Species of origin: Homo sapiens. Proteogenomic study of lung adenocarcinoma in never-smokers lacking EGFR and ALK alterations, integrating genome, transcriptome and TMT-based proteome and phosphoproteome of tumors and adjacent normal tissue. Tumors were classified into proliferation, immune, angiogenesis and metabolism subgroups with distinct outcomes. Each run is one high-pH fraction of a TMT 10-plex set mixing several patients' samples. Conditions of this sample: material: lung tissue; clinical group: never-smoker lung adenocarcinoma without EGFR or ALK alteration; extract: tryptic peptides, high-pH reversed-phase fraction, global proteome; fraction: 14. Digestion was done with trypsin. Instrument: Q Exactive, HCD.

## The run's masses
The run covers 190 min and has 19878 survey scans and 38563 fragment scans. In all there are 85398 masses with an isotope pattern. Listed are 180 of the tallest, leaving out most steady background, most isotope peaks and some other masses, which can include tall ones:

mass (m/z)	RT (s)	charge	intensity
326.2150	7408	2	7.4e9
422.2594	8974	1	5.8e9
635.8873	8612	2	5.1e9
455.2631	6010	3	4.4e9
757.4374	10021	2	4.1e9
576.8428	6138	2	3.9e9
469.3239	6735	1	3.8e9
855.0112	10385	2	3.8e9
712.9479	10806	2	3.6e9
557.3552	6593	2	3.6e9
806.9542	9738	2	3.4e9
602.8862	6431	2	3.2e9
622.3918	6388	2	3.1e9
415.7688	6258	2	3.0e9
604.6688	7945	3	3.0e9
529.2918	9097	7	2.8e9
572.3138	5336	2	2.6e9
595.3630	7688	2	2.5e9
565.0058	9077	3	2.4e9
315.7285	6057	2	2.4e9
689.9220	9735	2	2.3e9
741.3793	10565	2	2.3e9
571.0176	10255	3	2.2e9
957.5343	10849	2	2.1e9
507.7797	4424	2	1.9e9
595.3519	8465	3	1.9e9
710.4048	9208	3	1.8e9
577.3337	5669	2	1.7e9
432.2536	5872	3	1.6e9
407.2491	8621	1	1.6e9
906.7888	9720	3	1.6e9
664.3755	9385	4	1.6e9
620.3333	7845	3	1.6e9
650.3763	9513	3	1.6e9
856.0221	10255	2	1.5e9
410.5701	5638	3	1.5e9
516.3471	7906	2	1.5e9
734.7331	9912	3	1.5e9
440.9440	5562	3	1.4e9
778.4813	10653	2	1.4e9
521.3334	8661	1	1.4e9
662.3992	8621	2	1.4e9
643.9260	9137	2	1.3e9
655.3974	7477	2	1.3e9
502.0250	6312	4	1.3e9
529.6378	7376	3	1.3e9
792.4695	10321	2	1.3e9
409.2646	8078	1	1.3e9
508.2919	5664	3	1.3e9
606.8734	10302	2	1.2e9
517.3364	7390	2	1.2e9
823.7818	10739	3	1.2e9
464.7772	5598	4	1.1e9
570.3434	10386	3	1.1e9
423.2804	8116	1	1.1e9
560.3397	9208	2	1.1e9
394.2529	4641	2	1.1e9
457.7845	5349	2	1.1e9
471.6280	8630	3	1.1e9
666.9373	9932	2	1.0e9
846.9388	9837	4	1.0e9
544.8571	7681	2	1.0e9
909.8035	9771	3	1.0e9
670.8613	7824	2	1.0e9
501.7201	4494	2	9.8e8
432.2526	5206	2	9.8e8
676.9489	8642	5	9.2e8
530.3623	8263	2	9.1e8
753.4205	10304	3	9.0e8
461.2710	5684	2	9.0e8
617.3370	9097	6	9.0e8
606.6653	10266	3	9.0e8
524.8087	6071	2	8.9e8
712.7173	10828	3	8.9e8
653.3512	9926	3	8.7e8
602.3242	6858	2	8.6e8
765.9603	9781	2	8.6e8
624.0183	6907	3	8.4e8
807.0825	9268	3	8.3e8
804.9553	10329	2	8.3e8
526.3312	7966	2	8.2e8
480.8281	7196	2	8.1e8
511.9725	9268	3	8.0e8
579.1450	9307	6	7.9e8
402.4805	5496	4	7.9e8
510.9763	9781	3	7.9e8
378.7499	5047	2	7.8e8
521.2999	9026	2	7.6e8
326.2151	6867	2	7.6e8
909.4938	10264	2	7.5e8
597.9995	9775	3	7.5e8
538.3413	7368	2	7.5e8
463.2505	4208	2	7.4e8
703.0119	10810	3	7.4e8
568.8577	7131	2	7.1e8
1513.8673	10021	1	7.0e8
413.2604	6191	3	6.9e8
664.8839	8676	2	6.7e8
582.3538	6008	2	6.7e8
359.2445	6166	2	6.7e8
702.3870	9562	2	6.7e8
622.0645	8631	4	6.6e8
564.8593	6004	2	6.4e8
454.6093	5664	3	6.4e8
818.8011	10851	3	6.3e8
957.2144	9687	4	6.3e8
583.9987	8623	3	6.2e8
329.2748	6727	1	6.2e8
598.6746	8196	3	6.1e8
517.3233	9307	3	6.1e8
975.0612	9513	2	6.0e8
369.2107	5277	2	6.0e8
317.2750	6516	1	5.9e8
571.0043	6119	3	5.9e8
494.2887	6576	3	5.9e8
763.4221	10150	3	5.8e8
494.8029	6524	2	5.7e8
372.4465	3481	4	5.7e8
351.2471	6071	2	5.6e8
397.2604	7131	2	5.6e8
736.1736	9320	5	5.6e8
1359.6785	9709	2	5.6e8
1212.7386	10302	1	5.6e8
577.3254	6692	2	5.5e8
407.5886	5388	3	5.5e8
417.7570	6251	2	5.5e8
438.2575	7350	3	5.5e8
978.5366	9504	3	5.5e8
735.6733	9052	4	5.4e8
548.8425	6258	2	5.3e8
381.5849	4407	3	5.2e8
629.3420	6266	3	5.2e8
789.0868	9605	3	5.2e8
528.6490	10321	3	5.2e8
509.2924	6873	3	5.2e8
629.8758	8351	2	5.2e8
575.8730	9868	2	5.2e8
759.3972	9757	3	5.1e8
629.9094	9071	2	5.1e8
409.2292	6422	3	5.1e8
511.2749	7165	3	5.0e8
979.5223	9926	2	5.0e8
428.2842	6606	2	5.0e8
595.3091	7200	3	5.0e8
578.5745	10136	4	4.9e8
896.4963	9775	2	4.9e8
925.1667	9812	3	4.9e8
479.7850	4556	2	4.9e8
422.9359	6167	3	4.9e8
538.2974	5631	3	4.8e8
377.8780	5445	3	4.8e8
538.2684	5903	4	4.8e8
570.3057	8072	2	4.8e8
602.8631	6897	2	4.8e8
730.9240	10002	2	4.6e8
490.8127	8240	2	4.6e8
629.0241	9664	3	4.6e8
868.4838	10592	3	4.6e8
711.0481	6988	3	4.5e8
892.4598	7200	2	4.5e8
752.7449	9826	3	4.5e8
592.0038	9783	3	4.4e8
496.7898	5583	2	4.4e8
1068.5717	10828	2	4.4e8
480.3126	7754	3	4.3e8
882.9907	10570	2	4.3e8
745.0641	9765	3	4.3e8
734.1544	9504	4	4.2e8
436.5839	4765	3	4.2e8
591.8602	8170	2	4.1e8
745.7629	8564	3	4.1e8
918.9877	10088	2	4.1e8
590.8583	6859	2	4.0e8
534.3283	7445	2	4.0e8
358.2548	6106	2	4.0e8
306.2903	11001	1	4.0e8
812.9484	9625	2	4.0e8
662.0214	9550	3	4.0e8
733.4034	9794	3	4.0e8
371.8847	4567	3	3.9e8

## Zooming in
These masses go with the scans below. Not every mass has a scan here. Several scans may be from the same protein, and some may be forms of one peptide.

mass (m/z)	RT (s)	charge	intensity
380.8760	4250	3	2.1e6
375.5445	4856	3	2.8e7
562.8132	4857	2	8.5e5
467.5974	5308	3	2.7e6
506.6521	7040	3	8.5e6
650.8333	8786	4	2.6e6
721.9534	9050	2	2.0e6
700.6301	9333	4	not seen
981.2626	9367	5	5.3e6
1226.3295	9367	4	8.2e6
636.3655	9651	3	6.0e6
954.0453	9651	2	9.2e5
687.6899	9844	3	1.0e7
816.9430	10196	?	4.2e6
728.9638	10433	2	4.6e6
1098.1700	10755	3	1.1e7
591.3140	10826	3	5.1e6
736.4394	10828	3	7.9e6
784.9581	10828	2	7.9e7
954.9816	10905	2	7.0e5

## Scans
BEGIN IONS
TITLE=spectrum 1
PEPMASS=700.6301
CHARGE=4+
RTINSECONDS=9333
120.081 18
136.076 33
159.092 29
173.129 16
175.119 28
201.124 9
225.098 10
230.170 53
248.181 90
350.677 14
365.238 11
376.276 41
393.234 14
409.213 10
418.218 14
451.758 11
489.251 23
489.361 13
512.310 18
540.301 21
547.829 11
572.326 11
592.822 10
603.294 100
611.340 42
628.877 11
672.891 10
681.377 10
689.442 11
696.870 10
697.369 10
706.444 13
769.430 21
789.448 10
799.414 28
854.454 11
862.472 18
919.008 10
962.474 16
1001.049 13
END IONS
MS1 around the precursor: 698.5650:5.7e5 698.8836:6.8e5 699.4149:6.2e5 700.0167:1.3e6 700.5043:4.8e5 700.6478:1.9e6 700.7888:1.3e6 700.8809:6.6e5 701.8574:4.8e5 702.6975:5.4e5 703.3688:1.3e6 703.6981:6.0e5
ID: (+229.16)-SGDNPVYIWGHSLGTGVATNLVRR with an M+1 precursor
Confidence: very likely
Protein: Lysophosphatidylserine lipase ABHD12 (ABHD12, Q8N2K0)
Assignments: 136.076 [immonium Y]; 159.092 [immonium W]; 175.119 [y1+]; 230.170 [intact tag]; 489.251 [b3+]; 603.294 [b4+]; 628.877 [y12++]; 769.430 [y15++]; 799.414 [b6+]; 862.472 [y16++]; 919.008 [y17++]; 962.474 [b7+]

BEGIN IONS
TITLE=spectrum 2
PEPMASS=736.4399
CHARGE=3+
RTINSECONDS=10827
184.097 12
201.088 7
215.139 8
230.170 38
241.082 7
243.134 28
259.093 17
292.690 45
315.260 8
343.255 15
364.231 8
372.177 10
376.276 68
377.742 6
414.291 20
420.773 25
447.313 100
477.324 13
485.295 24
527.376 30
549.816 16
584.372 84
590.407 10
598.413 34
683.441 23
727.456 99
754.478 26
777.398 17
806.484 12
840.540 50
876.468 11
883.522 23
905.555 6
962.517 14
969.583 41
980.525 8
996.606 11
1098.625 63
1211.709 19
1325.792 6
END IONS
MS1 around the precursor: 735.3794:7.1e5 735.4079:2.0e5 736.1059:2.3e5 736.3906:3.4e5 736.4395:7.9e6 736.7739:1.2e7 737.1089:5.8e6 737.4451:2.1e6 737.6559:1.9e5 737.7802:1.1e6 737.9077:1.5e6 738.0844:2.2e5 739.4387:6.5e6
ID: (+229.16)-LALAELEELLEAVHAK(+229.16)
Confidence: near certain
Protein: KICSTOR complex protein SZT2 (SZT2, Q5T011)
Assignments: 201.088 [internal AE]; 215.139 [internal EL-CO]; 230.170 [intact tag]; 241.082 [internal EE-H2O]; 243.134 [internal EL]; 259.093 [internal EE]; 292.690 [y3++]; 315.260 [a1+]; 343.255 [b1+]; 372.177 [internal ELE]; 376.276 [y1+]; 377.742 [y5++]; 414.291 [b2+]; 447.313 [y2+]; 527.376 [b3+]; 584.372 [y3+]; 598.413 [b4+]; 683.441 [y4+]; 727.456 [b5+]; 754.478 [y5+]; 840.540 [b6+]; 883.522 [y6+]; 969.583 [b7+]; 996.606 [y7+]; 1098.625 [b8+]; 1211.709 [b9+]

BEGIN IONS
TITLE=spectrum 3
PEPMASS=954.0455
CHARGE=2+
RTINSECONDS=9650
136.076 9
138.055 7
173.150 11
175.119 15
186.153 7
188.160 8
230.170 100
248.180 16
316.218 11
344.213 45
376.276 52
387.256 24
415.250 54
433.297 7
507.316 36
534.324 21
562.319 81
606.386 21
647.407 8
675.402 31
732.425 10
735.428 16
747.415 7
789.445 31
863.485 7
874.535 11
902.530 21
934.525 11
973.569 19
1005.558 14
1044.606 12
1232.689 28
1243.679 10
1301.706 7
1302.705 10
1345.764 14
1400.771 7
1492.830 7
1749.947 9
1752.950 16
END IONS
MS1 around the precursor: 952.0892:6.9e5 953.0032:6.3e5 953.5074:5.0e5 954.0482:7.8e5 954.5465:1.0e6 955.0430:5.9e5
ID: (+229.16)-NAFIGGLAAQEVMK(+229.16)
Confidence: near certain
Protein: Ubiquitin-like modifier-activating enzyme 1 (UBA1, P22314)
Assignments: 230.170 [intact tag]; 316.218 [a1+]; 344.213 [b1+]; 376.276 [y1+]; 387.256 [a2+]; 415.250 [b2+]; 507.316 [y2+]; 534.324 [a3+]; 562.319 [b3+]; 606.386 [y3+]; 647.407 [a4+]; 675.402 [b4+]; 732.425 [b5+]; 735.428 [y4+]; 789.445 [b6+]; 863.485 [y5+]; 874.535 [a7+]; 902.530 [b7+]; 934.525 [y6+]; 973.569 [b8+]; 1005.558 [y7+]; 1044.606 [b9+]; 1232.689 [y10+]; 1301.706 [b11+]; 1302.705 [b11+ isotope]; 1345.764 [y11+]; 1400.771 [b12+]; 1492.830 [y12+]

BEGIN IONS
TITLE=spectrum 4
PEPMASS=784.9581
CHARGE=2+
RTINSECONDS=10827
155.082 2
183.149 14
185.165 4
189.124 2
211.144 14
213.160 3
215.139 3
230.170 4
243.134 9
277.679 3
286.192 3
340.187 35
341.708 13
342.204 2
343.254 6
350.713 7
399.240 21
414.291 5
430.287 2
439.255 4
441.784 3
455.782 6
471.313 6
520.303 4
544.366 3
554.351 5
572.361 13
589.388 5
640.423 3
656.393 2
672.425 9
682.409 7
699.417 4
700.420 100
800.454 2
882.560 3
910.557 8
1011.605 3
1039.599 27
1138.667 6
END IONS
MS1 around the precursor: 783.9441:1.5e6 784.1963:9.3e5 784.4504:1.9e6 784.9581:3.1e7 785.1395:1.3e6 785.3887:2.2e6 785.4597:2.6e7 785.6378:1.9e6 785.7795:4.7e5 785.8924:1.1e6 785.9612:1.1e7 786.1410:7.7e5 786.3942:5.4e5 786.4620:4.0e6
ID: (+229.16)-LAGTQPLEVLEAV
Confidence: near certain
Protein: Ubiquitin-like modifier-activating enzyme 1 (UBA1, P22314)
Assignments: 183.149 [internal PL-CO]; 185.165 [internal VL-CO]; 189.124 [y2+]; 211.144 [internal PL]; 213.160 [internal VL]; 215.139 [internal LE-CO]; 230.170 [intact tag]; 243.134 [internal LE]; 340.187 [internal PLE]; 342.204 [internal LEV]; 343.254 [b1+]; 414.291 [b2+]; 439.255 [internal PLEV]; 471.313 [b3+]; 544.366 [a4+]; 554.351 [b4-H2O+]; 572.361 [b4+]; 672.425 [a5+]; 682.409 [b5-H2O+]; 700.420 [b5+]; 882.560 [a7+]; 910.557 [b7+]; 1011.605 [a8+]; 1039.599 [b8+]; 1138.667 [b9+]

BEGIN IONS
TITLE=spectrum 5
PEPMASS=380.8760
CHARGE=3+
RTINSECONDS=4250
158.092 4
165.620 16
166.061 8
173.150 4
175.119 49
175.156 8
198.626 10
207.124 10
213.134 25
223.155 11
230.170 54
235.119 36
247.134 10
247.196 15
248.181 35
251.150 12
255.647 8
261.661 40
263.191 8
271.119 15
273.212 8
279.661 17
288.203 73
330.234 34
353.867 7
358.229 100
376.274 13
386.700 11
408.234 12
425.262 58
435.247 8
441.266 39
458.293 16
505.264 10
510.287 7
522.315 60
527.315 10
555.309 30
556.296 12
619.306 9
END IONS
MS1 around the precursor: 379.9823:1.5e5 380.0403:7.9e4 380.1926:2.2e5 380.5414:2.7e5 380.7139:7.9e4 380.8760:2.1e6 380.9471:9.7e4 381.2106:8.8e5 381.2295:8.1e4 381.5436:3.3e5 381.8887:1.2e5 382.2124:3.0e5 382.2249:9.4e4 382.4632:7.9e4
ID: (+229.16)-QM(+15.99)NPHIR
Confidence: near certain
Protein: Ubiquitin-like modifier-activating enzyme 1 (UBA1, P22314)
Assignments: 158.092 [y1-NH3+]; 175.119 [y1+]; 207.124 [internal PH-CO]; 213.134 [y3++]; 223.155 [internal HI-CO]; 230.170 [intact tag]; 235.119 [internal PH]; 251.150 [internal HI]; 261.661 [y4++]; 288.203 [y2+]; 330.234 [a1+]; 358.229 [b1+]; 408.234 [y3-NH3+]; 425.262 [y3+]; 441.266 [b2-CH4SO+]; 505.264 [b2+]; 522.315 [y4+]; 555.309 [b3-CH4SO+]; 619.306 [b3+]

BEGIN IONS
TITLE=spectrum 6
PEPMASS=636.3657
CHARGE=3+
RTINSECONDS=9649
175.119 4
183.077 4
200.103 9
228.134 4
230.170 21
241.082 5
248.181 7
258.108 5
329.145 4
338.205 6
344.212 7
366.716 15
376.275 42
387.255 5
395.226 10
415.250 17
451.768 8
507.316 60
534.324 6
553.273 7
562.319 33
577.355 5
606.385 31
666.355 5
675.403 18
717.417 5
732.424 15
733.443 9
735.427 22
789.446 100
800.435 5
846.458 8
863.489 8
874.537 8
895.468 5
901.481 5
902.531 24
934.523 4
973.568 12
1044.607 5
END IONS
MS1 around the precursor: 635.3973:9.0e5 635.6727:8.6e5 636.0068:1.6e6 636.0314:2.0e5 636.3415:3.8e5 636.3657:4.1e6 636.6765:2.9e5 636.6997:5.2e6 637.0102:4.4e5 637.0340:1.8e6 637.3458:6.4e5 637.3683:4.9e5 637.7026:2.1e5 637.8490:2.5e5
Same neutral mass as scan 3, in a different charge state and at about the same time. Shared peaks include that scan's b8+, b9+, y1+, y2+, y3+, y4+, y5+ and y6+.
ID: (+229.16)-NAFIGGLAAQEVMK(+229.16)
Confidence: near certain
Protein: Ubiquitin-like modifier-activating enzyme 1 (UBA1, P22314)
Assignments: 200.103 [internal AQ]; 228.134 [internal IGG]; 230.170 [intact tag]; 258.108 [internal QE]; 329.145 [internal AQE]; 344.212 [b1+]; 376.275 [y1+]; 387.255 [a2+]; 415.250 [b2+]; 507.316 [y2+]; 534.324 [a3+]; 562.319 [b3+]; 606.385 [y3+]; 675.403 [b4+]; 717.417 [y4-H2O+]; 732.424 [b5+]; 735.427 [y4+]; 789.446 [b6+]; 846.458 [y5-NH3+]; 863.489 [y5+]; 874.537 [a7+]; 902.531 [b7+]; 934.523 [y6+]; 973.568 [b8+]; 1044.607 [b9+]

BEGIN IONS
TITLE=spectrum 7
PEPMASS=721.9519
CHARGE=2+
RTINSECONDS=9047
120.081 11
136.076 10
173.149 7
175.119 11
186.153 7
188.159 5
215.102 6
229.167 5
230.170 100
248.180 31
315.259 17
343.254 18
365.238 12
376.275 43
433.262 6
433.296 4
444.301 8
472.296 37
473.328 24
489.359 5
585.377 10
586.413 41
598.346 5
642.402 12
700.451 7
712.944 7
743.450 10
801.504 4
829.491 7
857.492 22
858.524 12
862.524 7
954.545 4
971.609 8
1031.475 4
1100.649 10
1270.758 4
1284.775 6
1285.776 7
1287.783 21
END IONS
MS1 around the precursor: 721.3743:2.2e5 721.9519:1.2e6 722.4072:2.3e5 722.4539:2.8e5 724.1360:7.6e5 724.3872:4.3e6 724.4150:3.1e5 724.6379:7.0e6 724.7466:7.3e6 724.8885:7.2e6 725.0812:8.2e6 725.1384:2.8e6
ID: (+229.16)-IELGTNPLK(+229.16)
Confidence: toss-up
Could also be: (+229.16)-LELGTNPLK(+229.16) (long shot)
Protein: Decorin (DCN, P07585)
Assignments, assuming the first: 230.170 [intact tag]; 315.259 [a1+]; 343.254 [b1+]; 376.275 [y1+]; 444.301 [a2+]; 472.296 [b2+]; 489.359 [y2+]; 585.377 [b3+]; 586.413 [y3+]; 642.402 [b4+]; 700.451 [y4+]; 712.944 [p-H2O++]; 743.450 [b5+]; 801.504 [y5+]; 857.492 [b6+]; 858.524 [y6+]; 954.545 [b7+]; 971.609 [y7+]; 1100.649 [y8+]

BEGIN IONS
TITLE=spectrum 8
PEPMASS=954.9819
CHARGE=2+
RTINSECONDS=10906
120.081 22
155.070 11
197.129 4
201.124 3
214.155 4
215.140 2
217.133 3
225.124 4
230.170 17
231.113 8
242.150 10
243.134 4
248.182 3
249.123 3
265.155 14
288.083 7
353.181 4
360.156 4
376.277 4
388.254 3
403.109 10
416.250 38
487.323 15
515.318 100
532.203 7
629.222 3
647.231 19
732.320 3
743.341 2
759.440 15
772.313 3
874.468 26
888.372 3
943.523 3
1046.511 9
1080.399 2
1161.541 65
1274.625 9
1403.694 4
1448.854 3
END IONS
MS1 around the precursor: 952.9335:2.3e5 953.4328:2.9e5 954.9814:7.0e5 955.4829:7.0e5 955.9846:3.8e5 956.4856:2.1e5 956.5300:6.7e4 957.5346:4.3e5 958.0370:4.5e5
ID: (+229.16)-WVPFDGDDIQLEFV
Confidence: near certain
Protein: Dolichyl-diphosphooligosaccharide--protein glycosyltransferase 48 kDa subunit (DDOST, P39656)
Assignments: 120.081 [immonium F]; 197.129 [internal VP]; 214.155 [internal IQ-CO]; 215.140 [internal LE-CO]; 225.124 [internal LE-H2O]; 230.170 [intact tag]; 242.150 [internal IQ]; 243.134 [internal LE]; 265.155 [y2+]; 288.083 [internal DGD]; 360.156 [internal PFD]; 388.254 [a1+]; 403.109 [internal DGDD]; 416.250 [b1+]; 487.323 [a2+]; 515.318 [b2+]; 532.203 [internal PFDGD]; 647.231 [internal PFDGDD]; 759.440 [b4+]; 874.468 [b5+]; 1046.511 [b7+]; 1161.541 [b8+]; 1274.625 [b9+]

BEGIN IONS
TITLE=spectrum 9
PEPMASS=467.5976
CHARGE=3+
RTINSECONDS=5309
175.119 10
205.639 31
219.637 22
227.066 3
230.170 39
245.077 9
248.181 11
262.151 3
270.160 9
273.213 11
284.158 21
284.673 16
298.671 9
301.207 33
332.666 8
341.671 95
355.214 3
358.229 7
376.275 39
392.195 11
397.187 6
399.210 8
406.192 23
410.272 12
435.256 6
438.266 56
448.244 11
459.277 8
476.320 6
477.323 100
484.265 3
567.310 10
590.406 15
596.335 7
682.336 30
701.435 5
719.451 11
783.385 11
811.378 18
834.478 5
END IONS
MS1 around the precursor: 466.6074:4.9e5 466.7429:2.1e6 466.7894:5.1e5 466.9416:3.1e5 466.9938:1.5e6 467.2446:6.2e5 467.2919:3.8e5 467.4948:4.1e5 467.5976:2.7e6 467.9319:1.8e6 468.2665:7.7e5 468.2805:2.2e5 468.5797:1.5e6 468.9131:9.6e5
ID: (+229.16)-AHEN(+0.98)EITK(+229.16)
Confidence: near certain
Protein: Decorin (DCN, P07585)
Assignments: 219.637 [b2++]; 227.066 [internal EN(+0.98)-H2O]; 230.170 [intact tag]; 245.077 [internal EN(+0.98)]; 273.213 [a1+]; 284.158 [b3++]; 301.207 [b1+]; 332.666 [b4-H2O++]; 341.671 [b4++]; 376.275 [y1+]; 397.187 [b5-H2O++]; 406.192 [b5++]; 410.272 [a2+]; 438.266 [b2+]; 477.323 [y2+]; 567.310 [b3+]; 590.406 [y3+]; 682.336 [b4+]; 701.435 [y4-H2O+]; 719.451 [y4+]; 783.385 [a5+]; 811.378 [b5+]; 834.478 [y5+]

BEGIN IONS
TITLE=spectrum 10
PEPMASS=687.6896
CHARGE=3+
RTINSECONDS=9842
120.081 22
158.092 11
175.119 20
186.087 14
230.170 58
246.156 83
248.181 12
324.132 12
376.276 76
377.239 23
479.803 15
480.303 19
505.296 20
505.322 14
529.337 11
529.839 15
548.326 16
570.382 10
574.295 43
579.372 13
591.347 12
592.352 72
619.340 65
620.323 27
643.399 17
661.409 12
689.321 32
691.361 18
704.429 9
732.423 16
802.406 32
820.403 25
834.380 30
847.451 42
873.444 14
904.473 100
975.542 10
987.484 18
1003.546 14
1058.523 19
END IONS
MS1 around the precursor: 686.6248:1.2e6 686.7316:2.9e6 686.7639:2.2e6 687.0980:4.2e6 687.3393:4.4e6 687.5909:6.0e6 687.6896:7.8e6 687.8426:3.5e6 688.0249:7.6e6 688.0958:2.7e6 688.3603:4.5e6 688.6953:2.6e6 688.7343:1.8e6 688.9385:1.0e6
ID: (+229.16)-FQNLDGVANALDNVDAR
Confidence: near certain
Protein: Ubiquitin-like modifier-activating enzyme 1 (UBA1, P22314)
Assignments: 120.081 [immonium F]; 158.092 [y1-NH3+]; 175.119 [y1+]; 186.087 [internal AN]; 230.170 [intact tag]; 246.156 [y2+]; 377.239 [b1+]; 505.296 [b2+]; 574.295 [y5+]; 591.347 [a3+]; 619.340 [b3+]; 689.321 [y6+]; 704.429 [a4+]; 732.423 [b4+]; 802.406 [y7+]; 847.451 [b5+]; 873.444 [y8+]; 904.473 [b6+]; 975.542 [a7+]; 987.484 [y9+]; 1003.546 [b7+]; 1058.523 [y10+]

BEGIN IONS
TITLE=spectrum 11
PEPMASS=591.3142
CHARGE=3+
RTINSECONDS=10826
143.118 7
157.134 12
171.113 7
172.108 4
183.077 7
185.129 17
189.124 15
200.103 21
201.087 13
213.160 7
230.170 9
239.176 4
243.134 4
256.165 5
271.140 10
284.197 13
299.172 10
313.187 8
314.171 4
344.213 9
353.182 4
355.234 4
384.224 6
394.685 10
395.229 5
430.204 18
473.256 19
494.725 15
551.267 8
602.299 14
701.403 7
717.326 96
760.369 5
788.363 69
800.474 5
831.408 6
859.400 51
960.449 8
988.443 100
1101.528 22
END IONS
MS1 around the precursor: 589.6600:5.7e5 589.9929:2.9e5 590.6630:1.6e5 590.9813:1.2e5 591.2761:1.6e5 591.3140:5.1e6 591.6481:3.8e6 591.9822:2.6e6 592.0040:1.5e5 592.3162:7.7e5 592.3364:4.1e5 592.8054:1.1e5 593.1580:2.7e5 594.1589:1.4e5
ID: (+229.16)-NEEDAAELVALAQAV
Confidence: near certain
Protein: Ubiquitin-like modifier-activating enzyme 1 (UBA1, P22314)
Assignments: 157.134 [internal AL-CO]; 171.113 [y2-H2O+]; 172.108 [internal AQ-CO]; 183.077 [internal AE-H2O]; 185.129 [internal AL]; 189.124 [y2+]; 200.103 [internal AQ]; 201.087 [internal AE]; 213.160 [internal LV]; 230.170 [intact tag]; 243.134 [internal EL]; 256.165 [internal ALA]; 271.140 [internal AQA]; 284.197 [internal LVA]; 299.172 [y3-H2O+]; 313.187 [internal LAQ]; 314.171 [internal AEL]; 344.213 [b1+]; 355.234 [internal VALA]; 384.224 [internal ALAQ]; 473.256 [b2+]; 602.299 [b3+]; 717.326 [b4+]; 760.369 [a5+]; 788.363 [b5+]; 831.408 [a6+]; 859.400 [b6+]; 960.449 [a7+]; 988.443 [b7+]; 1101.528 [b8+]

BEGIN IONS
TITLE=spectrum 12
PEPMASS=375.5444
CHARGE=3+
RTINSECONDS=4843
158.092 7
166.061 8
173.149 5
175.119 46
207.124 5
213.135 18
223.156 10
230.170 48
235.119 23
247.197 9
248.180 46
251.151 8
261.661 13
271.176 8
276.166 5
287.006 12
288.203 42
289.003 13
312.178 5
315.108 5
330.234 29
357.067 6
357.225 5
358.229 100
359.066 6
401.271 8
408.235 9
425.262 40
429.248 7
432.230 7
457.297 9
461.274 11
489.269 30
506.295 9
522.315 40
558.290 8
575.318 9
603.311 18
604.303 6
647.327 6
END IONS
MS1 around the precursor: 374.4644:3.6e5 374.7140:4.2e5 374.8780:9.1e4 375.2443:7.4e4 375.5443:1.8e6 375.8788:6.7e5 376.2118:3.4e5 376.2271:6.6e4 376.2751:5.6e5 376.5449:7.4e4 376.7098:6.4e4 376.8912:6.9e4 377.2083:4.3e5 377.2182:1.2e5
Relative to scan 5, this peptide measures about 15.99 Da lighter. The peaks in common include scan 5's b1+, y1+, y2+, y3+, y3++, y4+ and y4++. Shifted by that mass: scan 5's b2+ to 489.269, b3+ to 603.311.
ID: (+229.16)-QMNPHIR
Confidence: near certain
Protein: Ubiquitin-like modifier-activating enzyme 1 (UBA1, P22314)
Assignments: 158.092 [y1-NH3+]; 175.119 [y1+]; 207.124 [internal PH-CO]; 213.135 [y3++]; 223.156 [internal HI-CO]; 230.170 [intact tag]; 235.119 [internal PH]; 251.151 [internal HI]; 261.661 [y4++]; 271.176 [y2-NH3+]; 288.203 [y2+]; 330.234 [a1+]; 358.229 [b1+]; 408.235 [y3-NH3+]; 425.262 [y3+]; 461.274 [a2+]; 489.269 [b2+]; 522.315 [y4+]; 575.318 [a3+]; 603.311 [b3+]

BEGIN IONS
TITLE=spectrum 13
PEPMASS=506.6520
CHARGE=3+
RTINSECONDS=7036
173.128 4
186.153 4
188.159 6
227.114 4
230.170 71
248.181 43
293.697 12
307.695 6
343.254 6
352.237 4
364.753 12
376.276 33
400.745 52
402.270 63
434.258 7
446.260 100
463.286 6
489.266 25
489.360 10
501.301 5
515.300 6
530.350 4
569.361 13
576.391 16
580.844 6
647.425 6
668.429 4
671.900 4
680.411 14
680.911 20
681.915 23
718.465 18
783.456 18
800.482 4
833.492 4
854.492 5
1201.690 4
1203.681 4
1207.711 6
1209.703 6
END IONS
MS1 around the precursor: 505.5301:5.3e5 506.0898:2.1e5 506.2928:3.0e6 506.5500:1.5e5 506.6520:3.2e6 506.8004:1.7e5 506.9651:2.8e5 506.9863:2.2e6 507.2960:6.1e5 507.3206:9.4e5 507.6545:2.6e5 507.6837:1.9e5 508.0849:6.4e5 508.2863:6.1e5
ID: (+229.16)-ISRVDAASLK(+229.16)
Confidence: near certain
Protein: Decorin (DCN, P07585)
Assignments: 230.170 [intact tag]; 293.697 [b3++]; 343.254 [b1+]; 376.276 [y1+]; 400.745 [b5++]; 489.360 [y2+]; 515.300 [b8++]; 569.361 [b3-NH3+]; 576.391 [y3+]; 647.425 [y4+]; 668.429 [b4-NH3+]; 718.465 [y5+]; 783.456 [b5-NH3+]; 800.482 [b5+]; 833.492 [y6+]; 854.492 [b6-NH3+]

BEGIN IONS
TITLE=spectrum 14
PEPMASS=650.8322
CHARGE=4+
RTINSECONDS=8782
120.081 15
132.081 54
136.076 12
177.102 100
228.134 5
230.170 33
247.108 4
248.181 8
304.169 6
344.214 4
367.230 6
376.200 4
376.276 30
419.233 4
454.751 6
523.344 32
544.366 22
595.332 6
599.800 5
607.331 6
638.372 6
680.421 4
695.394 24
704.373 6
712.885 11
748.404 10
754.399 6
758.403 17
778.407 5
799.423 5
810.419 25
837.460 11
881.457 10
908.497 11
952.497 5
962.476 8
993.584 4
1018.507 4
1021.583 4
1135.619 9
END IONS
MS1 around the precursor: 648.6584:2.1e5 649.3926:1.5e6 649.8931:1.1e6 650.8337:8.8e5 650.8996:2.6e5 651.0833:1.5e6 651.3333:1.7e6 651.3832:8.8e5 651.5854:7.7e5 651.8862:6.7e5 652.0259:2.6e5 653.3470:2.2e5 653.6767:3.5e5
ID: none found

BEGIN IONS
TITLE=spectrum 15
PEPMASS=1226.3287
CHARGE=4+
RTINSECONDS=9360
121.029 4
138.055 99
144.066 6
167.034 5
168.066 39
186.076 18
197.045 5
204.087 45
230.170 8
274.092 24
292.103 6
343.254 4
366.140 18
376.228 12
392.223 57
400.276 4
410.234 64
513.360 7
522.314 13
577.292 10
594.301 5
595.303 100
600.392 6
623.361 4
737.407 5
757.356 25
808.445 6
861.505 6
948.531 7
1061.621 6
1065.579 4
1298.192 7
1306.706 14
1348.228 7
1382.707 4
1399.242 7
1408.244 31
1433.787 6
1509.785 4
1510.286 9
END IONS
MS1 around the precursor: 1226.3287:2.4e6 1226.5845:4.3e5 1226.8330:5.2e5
ID: (+229.16)-LGLSFNSISAVDNGSLANTPHLR carrying about 2288 Da of N-glycan of unsettled composition, taking the precursor as the M+2 isotope peak
Confidence: very likely
Protein: Decorin (DCN, P07585)
Assignments: 138.055 [HexNAc fragment oxonium]; 144.066 [HexNAc fragment oxonium]; 168.066 [HexNAc-2H2O oxonium]; 186.076 [HexNAc-H2O oxonium]; 204.087 [HexNAc oxonium]; 230.170 [intact tag]; 274.092 [NeuAc-H2O oxonium]; 292.103 [NeuAc oxonium]; 343.254 [b1+]; 366.140 [HexHexNAc oxonium]; 400.276 [b2+]; 513.360 [b3+]; 522.314 [y4+]; 600.392 [b4+]; 623.361 [y5+]; 737.407 [y6+]; 808.445 [y7+]; 861.505 [b6+]; 948.531 [b7+]; 1061.621 [b8+]; 1065.579 [y10+]; 1306.706 [Y0++]; 1408.244 [Y1++]; 1433.787 [b12+]; 1509.785 [Y2++]; 1510.286 [Y2++ isotope]

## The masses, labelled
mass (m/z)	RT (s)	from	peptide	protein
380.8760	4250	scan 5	(+229.16)-QM(+15.99)NPHIR	UBA1
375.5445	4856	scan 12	(+229.16)-QMNPHIR	UBA1
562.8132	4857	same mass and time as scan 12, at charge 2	(+229.16)-QMNPHIR	UBA1
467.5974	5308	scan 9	(+229.16)-AHEN(+0.98)EITK(+229.16)	DCN
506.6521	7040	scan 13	(+229.16)-ISRVDAASLK(+229.16)	DCN
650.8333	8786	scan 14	unlabelled	-
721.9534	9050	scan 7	(+229.16)-IELGTNPLK(+229.16) (I or L uncertain)	DCN
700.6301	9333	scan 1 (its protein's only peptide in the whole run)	(+229.16)-SGDNPVYIWGHSLGTGVATNLVRR with an M+1 precursor	ABHD12 (rests on one peptide)
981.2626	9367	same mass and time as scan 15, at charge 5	(+229.16)-LGLSFNSISAVDNGSLANTPHLR with an N-glycan of about 2288 Da, composition not settled, taking the precursor as the M+2 isotope peak	DCN
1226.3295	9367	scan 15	(+229.16)-LGLSFNSISAVDNGSLANTPHLR plus an N-glycan near 2288 Da; its composition is open, taking the precursor as the M+2 isotope peak	DCN
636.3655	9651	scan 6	(+229.16)-NAFIGGLAAQEVMK(+229.16)	UBA1
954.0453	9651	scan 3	(+229.16)-NAFIGGLAAQEVMK(+229.16)	UBA1
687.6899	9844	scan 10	(+229.16)-FQNLDGVANALDNVDAR	UBA1
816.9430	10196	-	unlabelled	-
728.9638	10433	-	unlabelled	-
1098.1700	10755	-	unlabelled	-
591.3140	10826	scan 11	(+229.16)-NEEDAAELVALAQAV	UBA1
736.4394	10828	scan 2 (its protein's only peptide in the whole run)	(+229.16)-LALAELEELLEAVHAK(+229.16)	SZT2 (rests on one peptide)
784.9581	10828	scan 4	(+229.16)-LAGTQPLEVLEAV	UBA1
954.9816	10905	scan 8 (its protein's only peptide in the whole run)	(+229.16)-WVPFDGDDIQLEFV	DDOST (rests on one peptide)

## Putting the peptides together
- Scans 3, 4, 5, 6, 10, 11 and 12: 5 peptides of Ubiquitin-like modifier-activating enzyme 1 (UBA1, P22314). These scans cover residues 351-365, 398-411, 538-544, 565-581 and 679-691 of its 1058 residues.
- Scans 7, 9, 13 and 15: 4 peptides of Decorin (DCN, P07585). These scans cover residues 157-164, 179-187, 233-242 and 250-272 of its 359 residues.